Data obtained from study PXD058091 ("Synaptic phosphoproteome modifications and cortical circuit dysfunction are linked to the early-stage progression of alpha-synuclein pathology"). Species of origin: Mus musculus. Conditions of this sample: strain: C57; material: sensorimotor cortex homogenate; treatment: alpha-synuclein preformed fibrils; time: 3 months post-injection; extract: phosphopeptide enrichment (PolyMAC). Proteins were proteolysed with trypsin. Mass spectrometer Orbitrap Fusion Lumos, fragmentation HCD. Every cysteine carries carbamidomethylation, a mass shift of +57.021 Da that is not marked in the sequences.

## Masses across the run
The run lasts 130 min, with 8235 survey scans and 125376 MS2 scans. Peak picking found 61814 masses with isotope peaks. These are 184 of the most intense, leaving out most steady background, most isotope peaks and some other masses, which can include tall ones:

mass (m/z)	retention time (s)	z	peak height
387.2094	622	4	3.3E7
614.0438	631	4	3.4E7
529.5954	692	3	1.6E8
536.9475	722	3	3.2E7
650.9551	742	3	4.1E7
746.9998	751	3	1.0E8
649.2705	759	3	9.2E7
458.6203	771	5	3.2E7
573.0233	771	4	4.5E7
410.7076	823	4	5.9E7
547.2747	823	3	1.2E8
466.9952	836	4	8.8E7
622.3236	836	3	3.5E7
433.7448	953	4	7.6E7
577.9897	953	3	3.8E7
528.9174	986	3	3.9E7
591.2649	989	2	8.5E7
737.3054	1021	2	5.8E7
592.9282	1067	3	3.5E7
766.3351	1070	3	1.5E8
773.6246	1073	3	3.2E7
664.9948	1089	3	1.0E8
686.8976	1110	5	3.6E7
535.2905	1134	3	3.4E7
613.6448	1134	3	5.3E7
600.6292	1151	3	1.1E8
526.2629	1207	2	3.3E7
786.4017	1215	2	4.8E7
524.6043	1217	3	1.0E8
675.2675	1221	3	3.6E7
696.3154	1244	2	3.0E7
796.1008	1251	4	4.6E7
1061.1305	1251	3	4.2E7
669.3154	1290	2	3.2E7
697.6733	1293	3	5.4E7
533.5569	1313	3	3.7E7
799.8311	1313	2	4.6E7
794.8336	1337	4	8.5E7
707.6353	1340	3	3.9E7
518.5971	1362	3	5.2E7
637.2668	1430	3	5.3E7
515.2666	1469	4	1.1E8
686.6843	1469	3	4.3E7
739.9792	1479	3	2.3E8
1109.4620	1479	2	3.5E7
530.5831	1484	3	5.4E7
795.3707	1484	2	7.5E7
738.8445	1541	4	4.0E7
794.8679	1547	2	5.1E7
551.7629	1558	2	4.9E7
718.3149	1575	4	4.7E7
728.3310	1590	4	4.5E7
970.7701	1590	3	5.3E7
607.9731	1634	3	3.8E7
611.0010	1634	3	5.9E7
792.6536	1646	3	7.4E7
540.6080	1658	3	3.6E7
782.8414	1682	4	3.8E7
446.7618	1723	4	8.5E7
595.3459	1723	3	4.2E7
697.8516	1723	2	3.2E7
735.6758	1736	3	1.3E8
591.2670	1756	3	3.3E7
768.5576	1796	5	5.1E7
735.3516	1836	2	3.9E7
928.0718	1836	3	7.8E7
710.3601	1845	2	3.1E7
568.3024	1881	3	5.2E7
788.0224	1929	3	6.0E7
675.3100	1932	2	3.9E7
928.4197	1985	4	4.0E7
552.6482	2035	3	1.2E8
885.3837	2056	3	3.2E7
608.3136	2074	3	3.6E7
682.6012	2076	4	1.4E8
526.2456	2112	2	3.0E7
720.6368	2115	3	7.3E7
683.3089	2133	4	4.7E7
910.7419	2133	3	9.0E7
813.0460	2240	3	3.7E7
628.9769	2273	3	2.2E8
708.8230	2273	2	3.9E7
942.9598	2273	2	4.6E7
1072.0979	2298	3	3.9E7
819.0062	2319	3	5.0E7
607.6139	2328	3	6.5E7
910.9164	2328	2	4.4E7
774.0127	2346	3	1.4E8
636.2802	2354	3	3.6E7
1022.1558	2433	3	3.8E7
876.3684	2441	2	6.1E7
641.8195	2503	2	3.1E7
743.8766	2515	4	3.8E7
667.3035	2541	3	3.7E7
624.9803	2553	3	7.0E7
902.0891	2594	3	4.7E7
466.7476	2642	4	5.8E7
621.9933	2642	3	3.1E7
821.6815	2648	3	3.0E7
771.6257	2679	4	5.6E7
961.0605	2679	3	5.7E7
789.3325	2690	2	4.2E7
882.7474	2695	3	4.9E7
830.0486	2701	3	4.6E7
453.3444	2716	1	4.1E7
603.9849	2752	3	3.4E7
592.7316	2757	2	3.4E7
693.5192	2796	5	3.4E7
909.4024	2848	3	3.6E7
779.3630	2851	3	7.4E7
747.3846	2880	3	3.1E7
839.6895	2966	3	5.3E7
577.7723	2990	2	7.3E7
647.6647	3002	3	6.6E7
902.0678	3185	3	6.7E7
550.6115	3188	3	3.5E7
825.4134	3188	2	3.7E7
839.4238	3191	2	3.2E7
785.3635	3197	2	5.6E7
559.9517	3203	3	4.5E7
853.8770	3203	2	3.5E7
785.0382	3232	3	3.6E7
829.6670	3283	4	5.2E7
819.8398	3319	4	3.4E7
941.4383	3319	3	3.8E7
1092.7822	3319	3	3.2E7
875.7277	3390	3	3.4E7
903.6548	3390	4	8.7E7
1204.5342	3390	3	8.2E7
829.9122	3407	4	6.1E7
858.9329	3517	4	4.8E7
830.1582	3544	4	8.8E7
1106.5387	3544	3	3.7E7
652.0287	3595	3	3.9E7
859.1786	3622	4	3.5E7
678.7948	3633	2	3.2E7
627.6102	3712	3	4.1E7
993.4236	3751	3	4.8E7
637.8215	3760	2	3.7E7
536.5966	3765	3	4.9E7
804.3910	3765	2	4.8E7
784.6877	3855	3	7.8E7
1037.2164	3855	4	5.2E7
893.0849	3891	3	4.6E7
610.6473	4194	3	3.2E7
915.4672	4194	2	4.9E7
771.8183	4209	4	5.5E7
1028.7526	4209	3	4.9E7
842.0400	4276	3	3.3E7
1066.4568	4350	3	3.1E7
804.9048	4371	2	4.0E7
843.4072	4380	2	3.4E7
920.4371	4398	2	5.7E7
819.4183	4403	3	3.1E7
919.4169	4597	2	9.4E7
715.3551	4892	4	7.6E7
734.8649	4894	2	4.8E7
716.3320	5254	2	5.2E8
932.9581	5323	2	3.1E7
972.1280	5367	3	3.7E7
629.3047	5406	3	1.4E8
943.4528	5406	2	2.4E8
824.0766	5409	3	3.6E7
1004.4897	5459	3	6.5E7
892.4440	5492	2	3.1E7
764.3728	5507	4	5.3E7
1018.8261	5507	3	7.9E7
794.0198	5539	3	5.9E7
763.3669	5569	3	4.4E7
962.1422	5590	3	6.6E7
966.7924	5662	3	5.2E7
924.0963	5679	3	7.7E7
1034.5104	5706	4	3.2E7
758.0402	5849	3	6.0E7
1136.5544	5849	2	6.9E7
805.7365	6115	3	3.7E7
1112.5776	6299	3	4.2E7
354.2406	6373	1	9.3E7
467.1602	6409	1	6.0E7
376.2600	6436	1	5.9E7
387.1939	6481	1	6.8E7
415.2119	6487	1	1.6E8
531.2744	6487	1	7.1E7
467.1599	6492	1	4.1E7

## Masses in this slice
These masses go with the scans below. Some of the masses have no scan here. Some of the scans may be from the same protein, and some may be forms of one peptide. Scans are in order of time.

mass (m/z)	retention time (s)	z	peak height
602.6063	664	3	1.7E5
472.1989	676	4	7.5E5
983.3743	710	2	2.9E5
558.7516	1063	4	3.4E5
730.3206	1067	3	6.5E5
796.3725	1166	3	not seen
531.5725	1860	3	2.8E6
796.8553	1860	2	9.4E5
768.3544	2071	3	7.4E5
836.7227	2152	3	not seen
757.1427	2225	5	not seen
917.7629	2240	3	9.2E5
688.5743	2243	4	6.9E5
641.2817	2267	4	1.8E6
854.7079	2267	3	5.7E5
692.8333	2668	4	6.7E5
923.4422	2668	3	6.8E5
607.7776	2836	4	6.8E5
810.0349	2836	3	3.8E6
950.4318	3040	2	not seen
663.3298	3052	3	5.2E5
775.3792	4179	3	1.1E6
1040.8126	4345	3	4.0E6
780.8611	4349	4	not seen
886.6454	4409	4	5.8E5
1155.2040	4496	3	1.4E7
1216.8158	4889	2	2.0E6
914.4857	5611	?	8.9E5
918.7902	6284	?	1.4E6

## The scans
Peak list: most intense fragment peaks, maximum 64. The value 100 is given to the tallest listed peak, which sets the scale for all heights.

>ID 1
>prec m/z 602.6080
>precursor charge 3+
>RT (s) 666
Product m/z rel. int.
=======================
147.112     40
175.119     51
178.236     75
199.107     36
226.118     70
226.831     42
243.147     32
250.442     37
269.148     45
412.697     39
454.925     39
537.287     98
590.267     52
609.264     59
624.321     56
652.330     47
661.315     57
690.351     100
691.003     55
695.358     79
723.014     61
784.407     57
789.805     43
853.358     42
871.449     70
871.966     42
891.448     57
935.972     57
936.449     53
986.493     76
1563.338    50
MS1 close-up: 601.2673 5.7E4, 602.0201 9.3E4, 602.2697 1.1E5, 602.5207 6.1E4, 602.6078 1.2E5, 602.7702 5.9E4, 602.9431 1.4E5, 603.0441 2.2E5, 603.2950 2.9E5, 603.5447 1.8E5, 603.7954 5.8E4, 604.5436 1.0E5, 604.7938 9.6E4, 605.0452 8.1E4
Proposed sequence: VSEHSSPEEEASPHQR
Confidence in the match: 90%
Source protein: Protein phosphatase 1 regulatory subunit 1B (Ppp1r1b, Q60829)
Assignments: {"175.119": "y1", "269.148": "y4^2+", "412.697": "y7^2+", "537.287": "y4", "590.267": "y10^2+", "609.264": "b6-H2O", "624.321": "y5", "695.358": "y6", "853.358": "b8"}

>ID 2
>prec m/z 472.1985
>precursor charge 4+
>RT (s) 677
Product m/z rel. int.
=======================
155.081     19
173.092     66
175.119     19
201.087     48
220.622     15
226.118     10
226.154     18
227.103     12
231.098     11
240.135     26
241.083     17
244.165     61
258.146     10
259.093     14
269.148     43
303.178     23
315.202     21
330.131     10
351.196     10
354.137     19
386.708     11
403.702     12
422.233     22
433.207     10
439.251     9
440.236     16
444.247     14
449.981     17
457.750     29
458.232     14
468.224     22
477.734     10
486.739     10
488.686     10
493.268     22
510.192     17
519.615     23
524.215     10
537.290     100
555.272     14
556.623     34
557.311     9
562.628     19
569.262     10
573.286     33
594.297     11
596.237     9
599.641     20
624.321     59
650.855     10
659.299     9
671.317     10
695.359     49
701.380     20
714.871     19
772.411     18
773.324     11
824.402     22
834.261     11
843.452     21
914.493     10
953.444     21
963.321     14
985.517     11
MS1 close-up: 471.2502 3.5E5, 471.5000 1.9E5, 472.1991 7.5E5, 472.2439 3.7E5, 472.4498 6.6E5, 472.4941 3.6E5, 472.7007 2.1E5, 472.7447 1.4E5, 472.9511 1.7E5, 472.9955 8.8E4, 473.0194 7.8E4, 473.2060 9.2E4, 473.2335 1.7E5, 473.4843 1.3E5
Against scan 1, this peptide measures about 79.96 Da heavier. Shared peaks include scan 1's y1, y4, y4^2+, y5 and y6.
Proposed sequence: VSEHSS[Phospho]PEEEASPHQR
Confidence in the match: 75%
Lower-ranked matches: VSEHS[Phospho]SPEEEASPHQR, 15%; VS[Phospho]EHSSPEEEASPHQR, 5%
The site of the modification is ambiguous.
Source protein: Protein phosphatase 1 regulatory subunit 1B (Ppp1r1b, Q60829)
Assignments (best match): {"175.119": "y1", "220.622": "y3^2+", "269.148": "y4^2+", "303.178": "y2", "330.131": "EEA internal", "403.702": "y7-H2O^2+", "440.236": "y3", "468.224": "y8-H2O^2+", "524.215": "y13^3+", "537.290": "y4", "596.237": "y15^3+", "624.321": "y5", "695.359": "y6", "824.402": "y7", "953.444": "y8"}

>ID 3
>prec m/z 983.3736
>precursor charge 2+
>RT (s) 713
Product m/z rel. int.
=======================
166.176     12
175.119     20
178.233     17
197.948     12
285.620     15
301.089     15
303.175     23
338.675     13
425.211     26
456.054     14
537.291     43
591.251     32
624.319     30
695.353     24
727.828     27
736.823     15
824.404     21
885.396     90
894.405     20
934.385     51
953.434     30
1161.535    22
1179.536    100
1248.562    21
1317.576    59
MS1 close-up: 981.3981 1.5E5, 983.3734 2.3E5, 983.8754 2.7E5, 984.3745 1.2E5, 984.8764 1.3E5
Against scan 1, the neutral mass is about 159.93 Da heavier. Shared peaks include scan 1's y1, y4, y5 and y6.
Proposed sequence: VS[Phospho]EHSS[Phospho]PEEEASPHQR
Confidence in the match: 60%
Lower-ranked matches: VSEHS[Phospho]S[Phospho]PEEEASPHQR, 35%; VS[Phospho]EHS[Phospho]SPEEEASPHQR, 5%
The site of the modification is ambiguous.
Source protein: Protein phosphatase 1 regulatory subunit 1B (Ppp1r1b, Q60829)
Assignments (best match): {"175.119": "y1", "303.175": "y2", "537.291": "y4", "624.319": "y5", "695.353": "y6", "736.823": "y13-H3PO4^2+", "824.404": "y7", "934.385": "precursor-H3PO4^2+", "953.434": "y8", "1161.535": "y10-H2O", "1179.536": "y10", "1248.562": "y11-H3PO4"}

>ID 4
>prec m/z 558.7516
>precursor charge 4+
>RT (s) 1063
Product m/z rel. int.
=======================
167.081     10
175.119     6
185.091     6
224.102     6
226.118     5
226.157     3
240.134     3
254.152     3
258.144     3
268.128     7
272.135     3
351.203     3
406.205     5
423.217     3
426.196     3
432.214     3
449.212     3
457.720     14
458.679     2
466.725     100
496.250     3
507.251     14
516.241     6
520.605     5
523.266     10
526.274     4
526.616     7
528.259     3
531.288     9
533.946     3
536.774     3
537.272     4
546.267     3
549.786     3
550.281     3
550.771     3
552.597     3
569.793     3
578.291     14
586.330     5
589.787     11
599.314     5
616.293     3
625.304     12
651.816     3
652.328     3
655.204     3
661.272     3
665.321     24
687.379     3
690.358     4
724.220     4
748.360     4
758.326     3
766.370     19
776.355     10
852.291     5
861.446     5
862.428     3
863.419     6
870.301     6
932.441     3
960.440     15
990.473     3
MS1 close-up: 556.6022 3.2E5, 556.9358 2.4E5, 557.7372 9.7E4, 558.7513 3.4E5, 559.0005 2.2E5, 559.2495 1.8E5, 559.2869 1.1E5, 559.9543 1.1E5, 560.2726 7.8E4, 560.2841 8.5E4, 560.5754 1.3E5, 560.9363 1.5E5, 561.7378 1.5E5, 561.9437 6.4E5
Proposed sequence: RDS[Phospho]SESQLASTESDKPTTGR
Confidence in the match: 55%
Lower-ranked matches: RDSS[Phospho]ESQLASTESDKPTTGR, 40%
The site of the modification is ambiguous.
Source protein: Protein ARK2N (Ark2n, Q8BH50)
Assignments (best match): {"175.119": "y1", "272.135": "b2", "531.288": "y5", "537.272": "y10-H2O^2+", "546.267": "y10^2+", "589.787": "y11^2+", "616.293": "y12-H2O^2+", "625.304": "y12^2+", "655.204": "b5", "724.220": "b6-H2O", "852.291": "b7-H2O", "861.446": "y8", "870.301": "b7", "990.473": "y9"}

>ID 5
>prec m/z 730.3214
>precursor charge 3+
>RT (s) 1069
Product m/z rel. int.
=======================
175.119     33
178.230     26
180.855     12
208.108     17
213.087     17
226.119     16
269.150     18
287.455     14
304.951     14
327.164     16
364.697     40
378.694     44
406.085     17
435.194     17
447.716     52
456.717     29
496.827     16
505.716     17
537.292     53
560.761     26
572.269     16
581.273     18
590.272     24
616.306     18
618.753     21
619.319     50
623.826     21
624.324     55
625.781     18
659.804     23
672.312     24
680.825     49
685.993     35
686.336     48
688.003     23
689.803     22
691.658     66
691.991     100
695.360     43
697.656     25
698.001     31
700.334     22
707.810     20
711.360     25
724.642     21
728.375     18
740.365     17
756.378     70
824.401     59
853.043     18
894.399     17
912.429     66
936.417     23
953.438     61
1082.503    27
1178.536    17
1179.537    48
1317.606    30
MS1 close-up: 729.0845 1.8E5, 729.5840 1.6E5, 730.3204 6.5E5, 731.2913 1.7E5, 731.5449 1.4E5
Against scan 1, the neutral mass is about 383.14 Da heavier. Recurring here: scan 1's y1, y4, y4^2+, y5, y6 and y10^2+.
Proposed sequence: FRVSEHSS[Phospho]PEEEASPHQR
Confidence in the match: 70%
Lower-ranked matches: FRVSEHS[Phospho]SPEEEASPHQR, 30%
The site of the modification is ambiguous.
Source protein: Protein phosphatase 1 regulatory subunit 1B (Ppp1r1b, Q60829)
Assignments (best match): {"175.119": "y1", "269.150": "y4^2+", "378.694": "b6^2+", "456.717": "b8-H3PO4^2+", "505.716": "b8^2+", "537.292": "y4", "581.273": "y10-H2O^2+", "590.272": "y10^2+", "618.753": "b10^2+", "619.319": "b5", "624.324": "y5", "695.360": "y6", "697.656": "precursor-H3PO4^3+", "724.642": "precursor-NH3^3+", "756.378": "b6", "824.401": "y7", "894.399": "y16-H3PO4^2+", "912.429": "b8-H3PO4", "936.417": "y8-NH3", "953.438": "y8", "1082.503": "y9", "1179.537": "y10"}

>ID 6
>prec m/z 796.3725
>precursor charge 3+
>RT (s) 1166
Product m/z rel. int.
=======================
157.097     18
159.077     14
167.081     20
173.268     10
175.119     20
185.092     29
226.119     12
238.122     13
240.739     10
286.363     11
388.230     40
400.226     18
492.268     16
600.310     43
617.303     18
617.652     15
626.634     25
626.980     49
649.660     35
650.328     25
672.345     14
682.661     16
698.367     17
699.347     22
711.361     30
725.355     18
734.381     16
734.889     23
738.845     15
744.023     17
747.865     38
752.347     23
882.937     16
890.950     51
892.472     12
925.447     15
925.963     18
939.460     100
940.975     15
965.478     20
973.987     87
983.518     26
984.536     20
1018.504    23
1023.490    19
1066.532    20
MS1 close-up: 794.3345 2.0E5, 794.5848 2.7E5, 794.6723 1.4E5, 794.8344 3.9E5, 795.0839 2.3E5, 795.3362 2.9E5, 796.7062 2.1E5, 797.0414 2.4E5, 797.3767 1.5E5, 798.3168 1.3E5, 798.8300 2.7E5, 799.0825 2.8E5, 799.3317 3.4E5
Proposed sequence: ASPSPS[Phospho]PSEARQEPASKPDVNR
Confidence in the match: 90%
Source protein: Proline-rich transmembrane protein 2 (Prrt2, E9PUL5)
Assignments: {"159.077": "b2", "175.119": "y1", "238.122": "b3-H2O", "388.230": "y3", "492.268": "y9^2+", "600.310": "y5", "734.381": "y13^2+", "734.889": "y13^2+ isotope", "890.950": "y16^2+", "973.987": "y18-H3PO4^2+", "983.518": "y9"}

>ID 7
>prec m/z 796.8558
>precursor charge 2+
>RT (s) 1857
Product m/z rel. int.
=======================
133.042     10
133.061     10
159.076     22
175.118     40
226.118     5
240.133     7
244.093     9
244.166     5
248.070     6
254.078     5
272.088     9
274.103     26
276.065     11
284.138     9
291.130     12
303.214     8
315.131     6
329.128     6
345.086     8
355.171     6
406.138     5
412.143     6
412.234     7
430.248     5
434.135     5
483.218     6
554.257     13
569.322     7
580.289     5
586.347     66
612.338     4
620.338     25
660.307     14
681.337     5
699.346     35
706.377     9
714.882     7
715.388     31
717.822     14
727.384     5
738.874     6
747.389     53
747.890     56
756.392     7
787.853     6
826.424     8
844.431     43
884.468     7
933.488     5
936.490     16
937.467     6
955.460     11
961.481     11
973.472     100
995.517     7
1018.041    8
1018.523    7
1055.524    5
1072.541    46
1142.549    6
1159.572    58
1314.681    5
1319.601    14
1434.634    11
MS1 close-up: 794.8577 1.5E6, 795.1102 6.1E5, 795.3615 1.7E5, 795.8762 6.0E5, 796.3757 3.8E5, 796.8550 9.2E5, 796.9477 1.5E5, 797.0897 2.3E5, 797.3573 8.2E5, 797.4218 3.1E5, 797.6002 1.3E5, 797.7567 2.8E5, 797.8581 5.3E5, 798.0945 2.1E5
Proposed sequence: SADCSVEEEPWKR
Confidence in the match: 99%
Source protein: Excitatory amino acid transporter 2 (Slc1a2, P43006)
Assignments: {"133.042": "imm(C(cam))", "159.076": "b2", "175.118": "y1", "248.070": "CS internal", "274.103": "b3", "276.065": "DC internal", "284.138": "PW internal", "303.214": "y2", "406.138": "a4", "412.234": "PWK internal", "434.135": "b4", "569.322": "y4-NH3", "580.289": "y9^2+", "586.347": "y4", "660.307": "y10^2+", "715.388": "y5", "717.822": "y11^2+", "787.853": "precursor-H2O^2+", "826.424": "y6-H2O", "844.431": "y6", "955.460": "y7-H2O", "973.472": "y7", "1055.524": "y8-NH3", "1072.541": "y8", "1142.549": "y9-NH3", "1159.572": "y9", "1319.601": "y10", "1434.634": "y11"}

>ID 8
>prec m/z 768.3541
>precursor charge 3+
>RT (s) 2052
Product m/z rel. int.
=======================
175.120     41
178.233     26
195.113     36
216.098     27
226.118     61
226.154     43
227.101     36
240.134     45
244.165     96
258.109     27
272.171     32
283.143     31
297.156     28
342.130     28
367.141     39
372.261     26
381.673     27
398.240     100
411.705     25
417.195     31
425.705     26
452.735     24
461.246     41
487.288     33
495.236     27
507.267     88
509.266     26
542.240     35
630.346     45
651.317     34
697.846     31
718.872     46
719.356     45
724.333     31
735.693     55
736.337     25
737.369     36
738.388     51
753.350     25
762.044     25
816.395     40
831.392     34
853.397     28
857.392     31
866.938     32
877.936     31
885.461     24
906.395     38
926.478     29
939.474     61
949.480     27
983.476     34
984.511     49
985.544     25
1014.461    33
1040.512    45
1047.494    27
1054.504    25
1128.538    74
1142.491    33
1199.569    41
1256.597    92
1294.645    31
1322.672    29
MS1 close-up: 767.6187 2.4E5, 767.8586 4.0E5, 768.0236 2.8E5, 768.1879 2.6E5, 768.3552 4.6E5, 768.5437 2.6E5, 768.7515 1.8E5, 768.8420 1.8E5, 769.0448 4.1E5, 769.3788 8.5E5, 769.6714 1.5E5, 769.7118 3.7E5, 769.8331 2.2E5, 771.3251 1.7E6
Proposed sequence: PPS[Phospho]GSKDQAVGAGGEFGGHDKPK
Confidence in the match: 60%
Lower-ranked matches: PPSGS[Phospho]KDQAVGAGGEFGGHDKPK, 35%
The site of the modification is ambiguous.
Source protein: Vesicular inhibitory amino acid transporter (Slc32a1, O35633)
Assignments (best match): {"195.113": "b2", "226.154": "y2-H2O", "244.165": "y2", "372.261": "y3", "425.705": "b9-H3PO4^2+", "487.288": "y4", "651.317": "b7-H3PO4", "735.693": "precursor-H3PO4^3+", "738.388": "y7", "885.461": "y8", "949.480": "b10-H3PO4", "1054.504": "y10-NH3", "1128.538": "y11", "1199.569": "y12", "1256.597": "y13"}

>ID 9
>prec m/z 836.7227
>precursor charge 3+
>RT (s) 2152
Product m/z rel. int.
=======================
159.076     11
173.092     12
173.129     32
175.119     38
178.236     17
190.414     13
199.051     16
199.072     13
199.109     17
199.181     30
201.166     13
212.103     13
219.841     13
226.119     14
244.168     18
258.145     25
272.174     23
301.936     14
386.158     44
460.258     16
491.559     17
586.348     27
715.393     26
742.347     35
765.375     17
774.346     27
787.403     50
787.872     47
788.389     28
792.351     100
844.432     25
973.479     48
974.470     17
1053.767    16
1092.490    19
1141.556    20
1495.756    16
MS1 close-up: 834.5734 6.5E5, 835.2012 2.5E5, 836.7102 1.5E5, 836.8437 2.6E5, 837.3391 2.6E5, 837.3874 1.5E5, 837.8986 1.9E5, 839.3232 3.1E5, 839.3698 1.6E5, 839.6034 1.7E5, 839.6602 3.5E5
Proposed sequence: none found

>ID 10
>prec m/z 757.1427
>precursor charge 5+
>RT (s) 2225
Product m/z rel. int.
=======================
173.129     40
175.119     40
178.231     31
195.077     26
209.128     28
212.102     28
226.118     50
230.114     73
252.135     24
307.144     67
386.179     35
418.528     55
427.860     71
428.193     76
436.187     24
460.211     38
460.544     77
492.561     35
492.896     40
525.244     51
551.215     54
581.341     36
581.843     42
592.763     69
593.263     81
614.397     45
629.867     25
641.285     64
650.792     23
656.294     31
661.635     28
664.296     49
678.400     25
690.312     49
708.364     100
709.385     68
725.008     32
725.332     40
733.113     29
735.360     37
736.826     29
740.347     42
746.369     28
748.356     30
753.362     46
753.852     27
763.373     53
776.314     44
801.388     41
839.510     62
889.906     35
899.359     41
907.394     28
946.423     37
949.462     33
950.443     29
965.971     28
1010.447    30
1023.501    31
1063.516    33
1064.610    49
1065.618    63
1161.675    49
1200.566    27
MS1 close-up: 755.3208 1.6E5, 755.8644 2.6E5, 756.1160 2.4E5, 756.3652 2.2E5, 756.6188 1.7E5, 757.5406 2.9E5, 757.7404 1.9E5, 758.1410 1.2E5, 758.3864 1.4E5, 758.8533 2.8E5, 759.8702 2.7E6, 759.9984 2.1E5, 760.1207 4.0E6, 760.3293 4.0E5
Proposed sequence: TQSIYDDKNHRESNSNQCVYAAHNSVVIDECK
Confidence in the match: 90%
Source protein: Excitatory amino acid transporter 2 (Slc1a2, P43006)
Assignments: {"212.102": "b2-H2O", "230.114": "b2", "307.144": "y2", "436.187": "y3", "551.215": "y4", "592.763": "b10-H2O^2+", "593.263": "b10-NH3^2+", "664.296": "y5", "690.312": "b6-H2O", "753.362": "y13^2+", "763.373": "y6", "949.462": "y8", "1063.516": "y9", "1200.566": "y10"}

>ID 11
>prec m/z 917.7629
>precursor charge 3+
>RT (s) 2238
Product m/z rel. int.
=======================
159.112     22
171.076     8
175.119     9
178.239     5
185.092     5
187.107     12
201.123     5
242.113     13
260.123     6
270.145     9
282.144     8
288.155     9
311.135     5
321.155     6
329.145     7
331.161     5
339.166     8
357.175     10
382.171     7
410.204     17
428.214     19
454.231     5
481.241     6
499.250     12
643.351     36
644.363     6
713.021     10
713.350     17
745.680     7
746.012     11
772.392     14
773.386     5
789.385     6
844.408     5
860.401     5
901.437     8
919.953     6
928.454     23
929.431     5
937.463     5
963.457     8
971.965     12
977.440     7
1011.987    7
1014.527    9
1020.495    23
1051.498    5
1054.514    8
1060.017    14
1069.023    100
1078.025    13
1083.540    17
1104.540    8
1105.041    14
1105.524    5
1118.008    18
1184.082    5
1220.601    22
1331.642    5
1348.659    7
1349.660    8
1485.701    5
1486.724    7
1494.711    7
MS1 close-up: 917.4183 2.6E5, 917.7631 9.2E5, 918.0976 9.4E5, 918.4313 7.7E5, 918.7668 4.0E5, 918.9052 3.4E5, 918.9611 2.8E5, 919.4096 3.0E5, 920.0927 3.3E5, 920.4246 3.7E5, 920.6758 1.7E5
Proposed sequence: SVTSAAPPSPATTHQHS[Phospho]LEEPSNGIR
Confidence in the match: 99%
Source protein: A-kinase anchor protein 5 (Akap5, D3YVF0)
Assignments: {"159.112": "a2", "175.119": "y1", "185.092": "PS internal", "187.107": "b2", "201.123": "VT internal", "242.113": "TSA-H2O internal", "260.123": "TSA internal", "270.145": "b3-H2O", "282.144": "PPS internal", "288.155": "b3", "331.161": "TSAA internal", "357.175": "b4-H2O", "428.214": "b5-H2O", "454.231": "PSPAT internal", "499.250": "b6-H2O", "643.351": "y6", "772.392": "y7", "844.408": "y15-H3PO4^2+", "901.437": "y8", "928.454": "y17-H3PO4^2+", "971.965": "y18-H3PO4^2+", "977.440": "y17^2+", "1014.527": "y9", "1020.495": "y19-H3PO4^2+", "1054.514": "b21-H3PO4^2+", "1069.023": "y20-H3PO4^2+", "1083.540": "y10-H3PO4", "1104.540": "y21-H3PO4^2+", "1105.041": "y21-H3PO4^2+ isotope", "1118.008": "y20^2+", "1220.601": "y11-H3PO4", "1348.659": "y12-H3PO4", "1349.660": "y12-H3PO4 isotope", "1485.701": "y13-H3PO4"}

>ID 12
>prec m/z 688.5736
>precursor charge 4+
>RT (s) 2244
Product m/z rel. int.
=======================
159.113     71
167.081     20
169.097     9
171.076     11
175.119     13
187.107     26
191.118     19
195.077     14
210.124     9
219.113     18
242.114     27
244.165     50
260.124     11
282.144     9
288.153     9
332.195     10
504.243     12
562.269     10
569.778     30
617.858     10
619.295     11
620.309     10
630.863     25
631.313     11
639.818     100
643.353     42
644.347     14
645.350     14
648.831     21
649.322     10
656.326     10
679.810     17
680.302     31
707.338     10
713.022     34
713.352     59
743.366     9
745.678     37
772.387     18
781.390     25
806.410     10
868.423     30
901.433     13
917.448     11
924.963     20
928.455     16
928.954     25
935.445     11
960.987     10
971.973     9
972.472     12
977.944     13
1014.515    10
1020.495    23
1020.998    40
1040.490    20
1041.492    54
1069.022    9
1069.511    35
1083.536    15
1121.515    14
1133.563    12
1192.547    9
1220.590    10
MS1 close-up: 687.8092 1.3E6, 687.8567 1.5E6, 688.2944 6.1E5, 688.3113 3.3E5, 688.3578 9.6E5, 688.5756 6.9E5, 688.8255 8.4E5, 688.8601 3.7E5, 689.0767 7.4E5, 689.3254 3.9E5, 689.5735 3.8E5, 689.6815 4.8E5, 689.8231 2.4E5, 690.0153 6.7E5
Same neutral mass as scan 11, in a different charge state and at about the same time. The peaks in common include that scan's b2, b3, y1, y6, y7, y8 and y9.
Proposed sequence: SVTSAAPPSPATTHQHS[Phospho]LEEPSNGIR
Confidence in the match: 95%
Source protein: A-kinase anchor protein 5 (Akap5, D3YVF0)
Assignments: {"159.113": "a2", "169.097": "b2-H2O", "175.119": "y1", "187.107": "b2", "242.114": "TSA-H2O internal", "260.124": "TSA internal", "282.144": "PPS internal", "288.153": "b3", "643.353": "y6", "743.366": "y13-H3PO4^2+", "745.678": "y20^3+", "772.387": "y7", "901.433": "y8", "928.455": "y17-H3PO4^2+", "928.954": "y17-H3PO4^2+ isotope", "971.973": "y18-H3PO4^2+", "972.472": "y18-H3PO4^2+ isotope", "1014.515": "y9", "1020.495": "y19-H3PO4^2+", "1020.998": "y19-H3PO4^2+ isotope", "1069.022": "y20-H3PO4^2+", "1083.536": "y10-H3PO4", "1220.590": "y11-H3PO4"}

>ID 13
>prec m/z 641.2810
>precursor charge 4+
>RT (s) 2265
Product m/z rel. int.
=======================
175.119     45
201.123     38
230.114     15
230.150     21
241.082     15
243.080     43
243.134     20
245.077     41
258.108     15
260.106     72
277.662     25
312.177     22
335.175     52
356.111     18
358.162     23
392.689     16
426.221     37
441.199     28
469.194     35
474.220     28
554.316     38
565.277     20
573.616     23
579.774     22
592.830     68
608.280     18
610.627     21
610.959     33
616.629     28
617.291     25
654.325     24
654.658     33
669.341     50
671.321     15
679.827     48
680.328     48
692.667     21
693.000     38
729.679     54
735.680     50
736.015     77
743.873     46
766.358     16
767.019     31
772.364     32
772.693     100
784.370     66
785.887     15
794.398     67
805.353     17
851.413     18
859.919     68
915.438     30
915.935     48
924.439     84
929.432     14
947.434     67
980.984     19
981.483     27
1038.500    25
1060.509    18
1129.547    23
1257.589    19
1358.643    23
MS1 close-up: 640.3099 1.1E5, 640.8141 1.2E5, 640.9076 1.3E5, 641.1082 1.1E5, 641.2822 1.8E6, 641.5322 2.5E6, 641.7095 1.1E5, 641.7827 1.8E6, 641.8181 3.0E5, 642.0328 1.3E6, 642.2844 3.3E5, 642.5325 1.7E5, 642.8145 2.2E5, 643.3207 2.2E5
Proposed sequence: MQEDIEMTKTQS[Phospho]IYDDKNHR
Confidence in the match: 95%
Source protein: Excitatory amino acid transporter 2 (Slc1a2, P43006)
Assignments: {"175.119": "y1", "230.114": "TQ internal", "230.150": "TK internal", "243.080": "b2-NH3", "243.134": "IE internal", "245.077": "ED internal", "258.108": "QE internal", "260.106": "b2", "277.662": "y4^2+", "312.177": "y2", "335.175": "y5^2+", "358.162": "EDI internal", "392.689": "y6^2+", "426.221": "y3", "474.220": "y7^2+", "554.316": "y4", "565.277": "y9-H3PO4^2+", "669.341": "y5", "679.827": "y11-H3PO4^2+", "680.328": "y11-H3PO4^2+ isotope", "743.873": "y12-H3PO4^2+", "766.358": "y6-H2O", "784.370": "y6", "794.398": "y13-H3PO4^2+", "859.919": "y14-H3PO4^2+", "924.439": "y15-H3PO4^2+", "947.434": "y7", "980.984": "y16-H3PO4^2+", "981.483": "y16-H3PO4^2+ isotope", "1038.500": "y17-H3PO4^2+", "1060.509": "y8", "1129.547": "y9-H3PO4", "1257.589": "y10-H3PO4", "1358.643": "y11-H3PO4"}

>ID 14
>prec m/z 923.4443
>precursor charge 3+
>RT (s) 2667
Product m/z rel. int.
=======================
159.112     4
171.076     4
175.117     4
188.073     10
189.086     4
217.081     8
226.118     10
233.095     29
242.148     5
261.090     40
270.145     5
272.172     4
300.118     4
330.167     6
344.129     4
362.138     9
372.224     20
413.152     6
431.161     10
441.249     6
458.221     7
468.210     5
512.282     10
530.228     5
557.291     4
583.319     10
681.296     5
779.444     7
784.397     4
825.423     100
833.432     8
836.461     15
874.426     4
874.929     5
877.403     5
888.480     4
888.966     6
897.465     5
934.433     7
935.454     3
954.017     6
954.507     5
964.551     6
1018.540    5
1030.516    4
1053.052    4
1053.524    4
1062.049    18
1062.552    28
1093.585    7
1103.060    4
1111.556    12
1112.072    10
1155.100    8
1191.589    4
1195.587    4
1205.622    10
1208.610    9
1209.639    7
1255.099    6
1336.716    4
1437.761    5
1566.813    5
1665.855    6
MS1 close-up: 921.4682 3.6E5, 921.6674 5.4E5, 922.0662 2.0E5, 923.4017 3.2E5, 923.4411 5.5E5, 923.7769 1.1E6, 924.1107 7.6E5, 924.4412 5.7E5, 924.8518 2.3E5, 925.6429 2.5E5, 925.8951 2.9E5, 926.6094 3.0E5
Proposed sequence: METSVSEIQVETKDEKGPVAAS[Phospho]PQK
Confidence in the match: 99%
Source protein: A-kinase anchor protein 5 (Akap5, D3YVF0)
Assignments: {"171.076": "TS-H2O internal", "189.086": "TS internal", "217.081": "SE internal", "226.118": "PQ internal", "233.095": "a2", "242.148": "IQ internal", "261.090": "b2", "330.167": "SEI internal", "344.129": "b3-H2O", "362.138": "b3", "372.224": "y3", "431.161": "b4-H2O", "441.249": "y4-H3PO4", "458.221": "SEIQ internal", "512.282": "y5-H3PO4", "530.228": "b5-H2O", "583.319": "y6-H3PO4", "681.296": "y6", "779.444": "y8-H3PO4", "833.432": "y16-H3PO4^2+", "836.461": "y9-H3PO4", "877.403": "b8", "897.465": "y17-H3PO4^2+", "934.433": "y9", "954.017": "y18-H3PO4^2+", "964.551": "y10-H3PO4", "1018.540": "y19-H3PO4^2+", "1062.049": "y20-H3PO4^2+", "1062.552": "y10", "1093.585": "y11-H3PO4", "1155.100": "y22-H3PO4^2+", "1191.589": "y11", "1195.587": "y22-NH3^2+", "1205.622": "y23-H3PO4^2+", "1208.610": "y12-H3PO4", "1336.716": "y13-H3PO4", "1437.761": "y14-H3PO4", "1566.813": "y15-H3PO4", "1665.855": "y16-H3PO4"}

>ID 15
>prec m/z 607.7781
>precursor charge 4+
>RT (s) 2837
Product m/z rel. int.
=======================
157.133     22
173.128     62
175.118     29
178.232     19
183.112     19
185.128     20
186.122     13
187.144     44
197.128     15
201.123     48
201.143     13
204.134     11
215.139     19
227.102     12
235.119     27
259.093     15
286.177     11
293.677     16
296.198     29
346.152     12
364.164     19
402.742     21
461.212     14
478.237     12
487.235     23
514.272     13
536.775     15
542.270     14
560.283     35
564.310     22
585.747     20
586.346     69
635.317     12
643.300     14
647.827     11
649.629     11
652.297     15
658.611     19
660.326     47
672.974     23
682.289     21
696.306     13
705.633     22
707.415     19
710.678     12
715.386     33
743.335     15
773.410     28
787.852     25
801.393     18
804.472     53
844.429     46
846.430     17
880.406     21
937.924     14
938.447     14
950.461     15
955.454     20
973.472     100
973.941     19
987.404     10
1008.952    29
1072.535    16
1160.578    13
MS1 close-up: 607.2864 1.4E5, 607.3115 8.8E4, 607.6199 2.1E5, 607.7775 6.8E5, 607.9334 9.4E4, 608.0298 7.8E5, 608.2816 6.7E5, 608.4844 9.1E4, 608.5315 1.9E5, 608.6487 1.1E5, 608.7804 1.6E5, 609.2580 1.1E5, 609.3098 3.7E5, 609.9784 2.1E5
Compared with scan 7, this peptide measures about 835.39 Da heavier. The peaks in common include that scan's y1, y4, y5, y6, y7 and y8.
Proposed sequence: VTLAAN[Deamidated]GKS[Phospho]ADCSVEEEPWKR
Confidence in the match: 90%
Source protein: Excitatory amino acid transporter 2 (Slc1a2, P43006)
Assignments: {"157.133": "LA-CO internal", "173.128": "a2", "175.118": "y1", "183.112": "b2-H2O", "185.128": "LA internal", "186.122": "GK internal", "187.144": "TL-CO internal", "197.128": "TL-H2O internal", "201.123": "b2", "215.139": "TL internal", "227.102": "EP internal", "259.093": "EE internal", "286.177": "TLA internal", "293.677": "y4^2+", "296.198": "b3-H2O", "478.237": "y7-H2O^2+", "487.235": "y7^2+", "536.775": "y8^2+", "586.346": "y4", "705.633": "y18^3+", "715.386": "y5", "787.852": "y13-H3PO4^2+", "844.429": "y6", "880.406": "y15-H3PO4^2+", "937.924": "y16-H3PO4^2+", "955.454": "y7-H2O", "973.472": "y7", "1008.952": "y18-H3PO4^2+", "1072.535": "y8"}

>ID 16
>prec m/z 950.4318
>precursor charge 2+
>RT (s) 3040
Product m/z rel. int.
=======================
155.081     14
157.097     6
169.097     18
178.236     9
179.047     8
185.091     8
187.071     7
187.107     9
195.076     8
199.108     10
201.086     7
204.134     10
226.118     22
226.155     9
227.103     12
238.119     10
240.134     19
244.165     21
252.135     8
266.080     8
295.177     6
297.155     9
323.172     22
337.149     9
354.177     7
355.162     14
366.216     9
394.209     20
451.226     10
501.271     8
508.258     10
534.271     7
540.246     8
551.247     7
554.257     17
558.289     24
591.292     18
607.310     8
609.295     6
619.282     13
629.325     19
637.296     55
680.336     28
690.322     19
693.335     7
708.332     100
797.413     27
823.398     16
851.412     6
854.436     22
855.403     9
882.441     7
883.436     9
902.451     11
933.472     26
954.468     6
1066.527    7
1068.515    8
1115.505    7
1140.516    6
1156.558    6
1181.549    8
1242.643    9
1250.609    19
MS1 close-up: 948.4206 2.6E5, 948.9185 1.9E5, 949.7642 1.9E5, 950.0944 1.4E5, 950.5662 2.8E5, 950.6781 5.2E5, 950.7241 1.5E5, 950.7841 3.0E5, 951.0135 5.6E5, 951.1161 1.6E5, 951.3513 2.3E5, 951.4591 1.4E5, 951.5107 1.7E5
Proposed sequence: unknown

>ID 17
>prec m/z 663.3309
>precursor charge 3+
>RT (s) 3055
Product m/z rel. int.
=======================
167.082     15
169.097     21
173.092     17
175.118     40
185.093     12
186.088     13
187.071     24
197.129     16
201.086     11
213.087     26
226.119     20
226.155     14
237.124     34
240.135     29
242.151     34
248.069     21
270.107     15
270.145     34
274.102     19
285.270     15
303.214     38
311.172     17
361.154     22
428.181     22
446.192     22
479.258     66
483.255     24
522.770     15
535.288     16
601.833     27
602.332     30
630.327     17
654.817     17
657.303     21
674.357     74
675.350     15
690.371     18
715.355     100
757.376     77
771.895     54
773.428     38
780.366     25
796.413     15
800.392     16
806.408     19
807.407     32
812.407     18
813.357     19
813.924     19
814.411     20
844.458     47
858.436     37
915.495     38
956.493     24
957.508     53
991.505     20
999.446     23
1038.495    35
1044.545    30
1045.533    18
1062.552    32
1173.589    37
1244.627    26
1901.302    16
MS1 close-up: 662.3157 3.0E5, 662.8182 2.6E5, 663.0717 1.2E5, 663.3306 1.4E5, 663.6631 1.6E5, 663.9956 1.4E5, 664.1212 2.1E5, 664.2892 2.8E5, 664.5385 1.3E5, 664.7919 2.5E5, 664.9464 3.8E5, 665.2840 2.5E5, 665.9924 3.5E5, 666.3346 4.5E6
Proposed sequence: SGETALGQAEEAAVGQADKR
Confidence in the match: 99%
Source protein: A-kinase anchor protein 5 (Akap5, D3YVF0)
Assignments: {"175.118": "y1", "242.151": "ALG internal", "274.102": "b3", "303.214": "y2", "428.181": "b5-H2O", "446.192": "b5", "522.770": "y10^2+", "674.357": "y6", "715.355": "y14^2+", "771.895": "y15^2+", "773.428": "y7", "807.407": "y16^2+", "844.458": "y8", "915.495": "y9", "1044.545": "y10", "1173.589": "y11", "1244.627": "y12"}

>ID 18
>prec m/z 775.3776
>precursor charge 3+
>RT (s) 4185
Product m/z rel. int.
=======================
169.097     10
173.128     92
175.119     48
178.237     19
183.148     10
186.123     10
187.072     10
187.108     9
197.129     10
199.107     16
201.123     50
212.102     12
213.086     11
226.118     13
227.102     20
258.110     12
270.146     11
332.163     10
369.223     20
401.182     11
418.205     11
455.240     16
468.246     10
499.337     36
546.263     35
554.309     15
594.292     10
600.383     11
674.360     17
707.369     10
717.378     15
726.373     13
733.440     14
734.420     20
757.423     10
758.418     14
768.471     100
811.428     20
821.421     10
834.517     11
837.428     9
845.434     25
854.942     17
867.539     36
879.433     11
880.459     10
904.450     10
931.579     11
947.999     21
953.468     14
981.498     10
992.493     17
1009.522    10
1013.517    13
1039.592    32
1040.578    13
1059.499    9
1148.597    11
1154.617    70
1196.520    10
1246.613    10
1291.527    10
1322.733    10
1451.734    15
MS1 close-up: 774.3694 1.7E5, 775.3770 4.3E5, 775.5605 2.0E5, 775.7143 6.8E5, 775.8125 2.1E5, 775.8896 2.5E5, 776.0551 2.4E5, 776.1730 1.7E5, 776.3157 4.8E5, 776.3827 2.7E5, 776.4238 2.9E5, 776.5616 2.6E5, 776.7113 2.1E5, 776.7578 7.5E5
Proposed sequence: SLMSVSGIES[Phospho]VN[Deamidated]GDVPATPVKR
Confidence in the match: 90%
Source protein: RELT-like protein 1 (Rell1, Q8K2J7)
Assignments: {"169.097": "PA internal", "173.128": "a2", "175.119": "y1", "187.108": "SV internal", "197.129": "VP internal", "199.107": "TP internal", "201.123": "b2", "270.146": "PAT internal", "332.163": "b3", "401.182": "b4-H2O", "499.337": "y4", "600.383": "y5", "726.373": "y14-H3PO4^2+", "768.471": "y7", "811.428": "y16-H3PO4^2+", "854.942": "y17-H3PO4^2+", "867.539": "y8", "904.450": "b9", "947.999": "y19-H3PO4^2+", "953.468": "y18^2+", "1013.517": "y20-H3PO4^2+", "1039.592": "y10", "1154.617": "y11", "1451.734": "y14-H3PO4"}

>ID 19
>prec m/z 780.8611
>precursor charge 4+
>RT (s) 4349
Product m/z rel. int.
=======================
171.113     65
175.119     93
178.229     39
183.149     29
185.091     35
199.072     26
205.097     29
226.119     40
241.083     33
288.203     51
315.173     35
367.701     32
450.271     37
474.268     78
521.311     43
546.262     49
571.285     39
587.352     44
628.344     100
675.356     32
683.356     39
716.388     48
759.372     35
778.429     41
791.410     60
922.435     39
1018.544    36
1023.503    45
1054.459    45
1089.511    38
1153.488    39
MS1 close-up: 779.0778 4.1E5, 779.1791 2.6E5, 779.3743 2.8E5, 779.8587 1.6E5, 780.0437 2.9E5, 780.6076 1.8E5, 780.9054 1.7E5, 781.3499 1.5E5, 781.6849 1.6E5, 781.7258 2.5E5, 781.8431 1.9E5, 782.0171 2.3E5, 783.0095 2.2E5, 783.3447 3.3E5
Proposed sequence: AVQHLQTIS[Phospho]NLSENQASEEEDELGELR as its M+1 isotope
Confidence in the match: 40%
Lower-ranked matches: AVQHLQTISNLS[Phospho]ENQASEEEDELGELR as its M+1 isotope, 25%; AVQHLQTISNLSENQAS[Phospho]EEEDELGELR as its M+1 isotope, 10%; AVQHLQT[Phospho]ISNLSENQASEEEDELGELR as its M+1 isotope, 10%
The site of the modification is ambiguous.
Source protein: Protein phosphatase 1 regulatory subunit 1B (Ppp1r1b, Q60829)
Assignments (best match): {"171.113": "b2", "175.119": "y1", "288.203": "y2", "474.268": "y4", "587.352": "y5", "716.388": "y6", "778.429": "b7", "1089.511": "y9"}

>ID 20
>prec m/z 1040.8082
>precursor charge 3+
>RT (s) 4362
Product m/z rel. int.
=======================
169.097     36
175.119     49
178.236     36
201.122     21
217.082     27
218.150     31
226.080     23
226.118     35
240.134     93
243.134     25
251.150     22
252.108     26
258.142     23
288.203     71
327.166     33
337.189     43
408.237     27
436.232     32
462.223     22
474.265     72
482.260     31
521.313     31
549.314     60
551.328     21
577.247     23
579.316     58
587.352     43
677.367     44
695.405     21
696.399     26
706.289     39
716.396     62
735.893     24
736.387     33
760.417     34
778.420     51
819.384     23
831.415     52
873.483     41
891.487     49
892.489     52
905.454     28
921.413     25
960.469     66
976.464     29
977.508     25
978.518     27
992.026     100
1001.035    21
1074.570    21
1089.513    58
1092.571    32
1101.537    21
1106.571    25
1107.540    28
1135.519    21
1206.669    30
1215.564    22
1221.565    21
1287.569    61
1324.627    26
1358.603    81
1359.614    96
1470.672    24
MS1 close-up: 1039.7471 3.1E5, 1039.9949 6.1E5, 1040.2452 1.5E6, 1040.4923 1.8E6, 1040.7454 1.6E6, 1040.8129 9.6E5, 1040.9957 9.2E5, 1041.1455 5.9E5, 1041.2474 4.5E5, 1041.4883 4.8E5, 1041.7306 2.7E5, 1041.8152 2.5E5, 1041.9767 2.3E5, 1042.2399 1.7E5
Proposed sequence: AVQHLQTISNLSENQAS[Phospho]EEEDELGELR as its M+1 isotope
Confidence in the match: 98%
Source protein: Protein phosphatase 1 regulatory subunit 1B (Ppp1r1b, Q60829)
Assignments: {"175.119": "y1", "201.122": "IS internal", "217.082": "SE internal", "243.134": "EL internal", "251.150": "HL internal", "288.203": "y2", "408.237": "a4", "436.232": "b4", "474.265": "y4", "549.314": "b5", "587.352": "y5", "677.367": "b6", "716.396": "y6", "760.417": "b7-H2O", "778.420": "b7", "831.415": "y7", "873.483": "b8-H2O", "891.487": "b8", "892.489": "b8 isotope", "960.469": "y8", "978.518": "b9", "1074.570": "b10-H2O", "1089.513": "y9", "1092.571": "b10", "1287.569": "y11-H3PO4", "1358.603": "y12-H3PO4", "1359.614": "y12-H3PO4 isotope"}

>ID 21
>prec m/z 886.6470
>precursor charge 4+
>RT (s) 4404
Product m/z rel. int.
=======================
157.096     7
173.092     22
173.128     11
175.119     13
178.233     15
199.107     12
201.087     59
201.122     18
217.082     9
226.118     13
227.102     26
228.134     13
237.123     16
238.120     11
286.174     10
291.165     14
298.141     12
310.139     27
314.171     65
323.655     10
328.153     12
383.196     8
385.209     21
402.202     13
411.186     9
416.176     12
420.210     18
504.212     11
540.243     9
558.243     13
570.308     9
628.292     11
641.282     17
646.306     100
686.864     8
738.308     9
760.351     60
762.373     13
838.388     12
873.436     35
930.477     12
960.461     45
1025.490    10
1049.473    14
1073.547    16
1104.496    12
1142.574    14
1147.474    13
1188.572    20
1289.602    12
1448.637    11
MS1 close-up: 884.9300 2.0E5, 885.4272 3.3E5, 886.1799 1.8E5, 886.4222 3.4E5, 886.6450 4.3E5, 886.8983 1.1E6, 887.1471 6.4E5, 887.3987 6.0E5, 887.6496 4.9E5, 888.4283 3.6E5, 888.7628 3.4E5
Proposed sequence: AELAPETTET[Phospho]PVET[Phospho]PETVQATDLSLNPEEGSK
Confidence in the match: 40%
Lower-ranked matches: AELAPET[Phospho]TETPVET[Phospho]PETVQATDLSLNPEEGSK, 10%; AELAPETTET[Phospho]PVETPET[Phospho]VQATDLSLNPEEGSK, 10%; AELAPETT[Phospho]ETPVET[Phospho]PETVQATDLSLNPEEGSK, 10%
The site of the modification is ambiguous.
Source protein: Proline-rich transmembrane protein 2 (Prrt2, E9PUL5), if the peptide is right
Assignments (best match): {"173.092": "a2", "173.128": "TV-CO internal", "199.107": "PE-CO internal", "201.087": "b2", "201.122": "TV internal", "217.082": "TD internal", "227.102": "PE internal", "228.134": "VQ internal", "286.174": "a3", "291.165": "y3", "298.141": "APE internal", "310.139": "PET-H2O internal", "314.171": "b3", "323.655": "y6^2+", "328.153": "PET internal", "385.209": "b4", "402.202": "y4-H2O", "416.176": "QATD internal", "420.210": "y4", "558.243": "PETTE internal", "628.292": "y6-H2O", "646.306": "y6", "760.351": "y7", "873.436": "y8", "960.461": "y9", "1025.490": "b10-H3PO4", "1073.547": "y10", "1104.496": "y20-NH3^2+", "1188.572": "y11", "1289.602": "y12", "1448.637": "b13"}

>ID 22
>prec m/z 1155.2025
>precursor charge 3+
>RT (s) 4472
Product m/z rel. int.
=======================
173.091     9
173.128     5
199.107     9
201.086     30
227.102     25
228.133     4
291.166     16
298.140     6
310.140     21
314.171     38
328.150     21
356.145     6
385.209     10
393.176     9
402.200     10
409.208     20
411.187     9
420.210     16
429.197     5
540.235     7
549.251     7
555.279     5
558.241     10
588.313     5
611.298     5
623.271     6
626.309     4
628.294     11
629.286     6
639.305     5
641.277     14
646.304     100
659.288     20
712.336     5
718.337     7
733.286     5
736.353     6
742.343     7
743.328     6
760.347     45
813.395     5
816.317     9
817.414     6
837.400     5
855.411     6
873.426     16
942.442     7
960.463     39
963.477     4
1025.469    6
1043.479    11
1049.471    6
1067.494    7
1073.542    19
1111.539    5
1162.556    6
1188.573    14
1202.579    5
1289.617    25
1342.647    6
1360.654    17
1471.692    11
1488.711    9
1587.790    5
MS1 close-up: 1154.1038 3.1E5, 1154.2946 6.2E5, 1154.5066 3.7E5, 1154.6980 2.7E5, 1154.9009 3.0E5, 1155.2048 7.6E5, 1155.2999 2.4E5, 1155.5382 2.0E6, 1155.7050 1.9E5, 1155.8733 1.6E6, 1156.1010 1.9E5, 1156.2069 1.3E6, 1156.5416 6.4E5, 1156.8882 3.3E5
Proposed sequence: AELAPETTETPVET[Phospho]PETVQATDLSLNPEEGSK
Confidence in the match: 85%
Lower-ranked matches: AELAPETTET[Phospho]PVETPETVQATDLSLNPEEGSK, 5%
The site of the modification is ambiguous.
Source protein: Proline-rich transmembrane protein 2 (Prrt2, E9PUL5)
Assignments (best match): {"173.091": "a2", "199.107": "TP internal", "201.086": "b2", "227.102": "PE internal", "228.133": "VQ internal", "291.166": "y3", "298.140": "APE internal", "310.140": "PET-H2O internal", "314.171": "b3", "328.150": "PET internal", "356.145": "PEE internal", "385.209": "b4", "402.200": "y4-H2O", "420.210": "y4", "429.197": "PETT internal", "549.251": "y5", "555.279": "PETVQ internal", "558.241": "PETTE internal", "611.298": "b6", "628.294": "y6-H2O", "629.286": "y6-NH3", "646.304": "y6", "659.288": "PETTET internal", "736.353": "y14-NH3^2+", "742.343": "y7-H2O", "743.328": "y7-NH3", "760.347": "y7", "813.395": "b8", "855.411": "y8-H2O", "873.426": "y8", "942.442": "b9", "960.463": "y9", "1025.469": "b10-H2O", "1043.479": "b10", "1073.542": "y10", "1188.573": "y11", "1289.617": "y12", "1342.647": "y13-H2O", "1360.654": "y13", "1471.692": "y14-NH3", "1488.711": "y14", "1587.790": "y15"}

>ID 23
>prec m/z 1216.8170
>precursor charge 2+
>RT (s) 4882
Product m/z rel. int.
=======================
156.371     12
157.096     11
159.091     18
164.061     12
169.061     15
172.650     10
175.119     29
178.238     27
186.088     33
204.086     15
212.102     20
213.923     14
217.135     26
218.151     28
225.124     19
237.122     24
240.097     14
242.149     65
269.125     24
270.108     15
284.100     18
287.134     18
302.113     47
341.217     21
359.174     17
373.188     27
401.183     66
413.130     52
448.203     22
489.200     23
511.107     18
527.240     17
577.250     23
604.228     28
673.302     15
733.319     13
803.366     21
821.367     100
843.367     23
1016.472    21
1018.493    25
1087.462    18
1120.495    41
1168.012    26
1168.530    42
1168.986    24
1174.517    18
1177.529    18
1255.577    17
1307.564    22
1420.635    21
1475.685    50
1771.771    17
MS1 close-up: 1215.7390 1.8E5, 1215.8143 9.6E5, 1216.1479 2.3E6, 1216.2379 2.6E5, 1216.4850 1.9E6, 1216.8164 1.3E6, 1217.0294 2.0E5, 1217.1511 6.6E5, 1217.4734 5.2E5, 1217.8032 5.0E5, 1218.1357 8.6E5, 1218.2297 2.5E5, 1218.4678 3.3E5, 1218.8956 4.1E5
Proposed sequence: unknown

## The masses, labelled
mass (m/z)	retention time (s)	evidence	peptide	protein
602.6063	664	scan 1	VSEHSSPEEEASPHQR	Ppp1r1b
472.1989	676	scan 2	VSEHSS[Phospho]PEEEASPHQR (site uncertain)	Ppp1r1b
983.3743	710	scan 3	VS[Phospho]EHSS[Phospho]PEEEASPHQR (site uncertain)	Ppp1r1b
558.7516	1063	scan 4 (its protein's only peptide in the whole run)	RDS[Phospho]SESQLASTESDKPTTGR (site uncertain)	Ark2n (rests on one peptide)
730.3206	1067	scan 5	FRVSEHSS[Phospho]PEEEASPHQR (site uncertain)	Ppp1r1b
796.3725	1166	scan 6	ASPSPS[Phospho]PSEARQEPASKPDVNR	Prrt2
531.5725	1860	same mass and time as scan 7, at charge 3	SADCSVEEEPWKR	Slc1a2
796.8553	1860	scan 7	SADCSVEEEPWKR	Slc1a2
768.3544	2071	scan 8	PPS[Phospho]GSKDQAVGAGGEFGGHDKPK (site uncertain)	Slc32a1
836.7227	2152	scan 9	not assigned	-
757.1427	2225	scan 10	TQSIYDDKNHRESNSNQCVYAAHNSVVIDECK	Slc1a2
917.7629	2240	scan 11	SVTSAAPPSPATTHQHS[Phospho]LEEPSNGIR	Akap5
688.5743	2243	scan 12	SVTSAAPPSPATTHQHS[Phospho]LEEPSNGIR	Akap5
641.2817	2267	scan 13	MQEDIEMTKTQS[Phospho]IYDDKNHR	Slc1a2
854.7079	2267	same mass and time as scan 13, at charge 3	MQEDIEMTKTQS[Phospho]IYDDKNHR	Slc1a2
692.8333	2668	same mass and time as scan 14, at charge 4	METSVSEIQVETKDEKGPVAAS[Phospho]PQK	Akap5
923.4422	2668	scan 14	METSVSEIQVETKDEKGPVAAS[Phospho]PQK	Akap5
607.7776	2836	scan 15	VTLAAN[Deamidated]GKS[Phospho]ADCSVEEEPWKR	Slc1a2
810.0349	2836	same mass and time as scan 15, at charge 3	VTLAAN[Deamidated]GKS[Phospho]ADCSVEEEPWKR	Slc1a2
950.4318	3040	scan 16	not assigned	-
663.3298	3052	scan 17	SGETALGQAEEAAVGQADKR	Akap5
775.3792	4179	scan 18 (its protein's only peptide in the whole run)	SLMSVSGIES[Phospho]VN[Deamidated]GDVPATPVKR	Rell1 (rests on one peptide)
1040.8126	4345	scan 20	AVQHLQTISNLSENQAS[Phospho]EEEDELGELR as its M+1 isotope	Ppp1r1b
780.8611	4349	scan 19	AVQHLQTIS[Phospho]NLSENQASEEEDELGELR as its M+1 isotope (site uncertain)	Ppp1r1b
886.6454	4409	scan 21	AELAPETTET[Phospho]PVET[Phospho]PETVQATDLSLNPEEGSK (only a guess)	Prrt2, if the peptide is right
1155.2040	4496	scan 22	AELAPETTETPVET[Phospho]PETVQATDLSLNPEEGSK (site uncertain)	Prrt2
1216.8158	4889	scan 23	not assigned	-
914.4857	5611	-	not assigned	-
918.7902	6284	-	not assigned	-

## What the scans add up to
- Scans 1, 2, 3, 5, 19 and 20: 3 peptides of Protein phosphatase 1 regulatory subunit 1B (Ppp1r1b, Q60829). These scans cover residues 39-56 and 81-107 of its 194 residues.
- Scans 6 and 22: 2 peptides of Proline-rich transmembrane protein 2 (Prrt2, E9PUL5). These scans cover residues 65-118 of its 346 residues. Scan 21 may belong here too.
- Scans 7, 10, 13 and 15: 4 peptides of Excitatory amino acid transporter 2 (Slc1a2, P43006). These scans cover residues 509-570 of its 572 residues.
- Scans 11, 12, 14 and 17: 3 peptides of A-kinase anchor protein 5 (Akap5, D3YVF0). These scans cover residues 1-25, 254-279 and 299-318 of its 745 residues.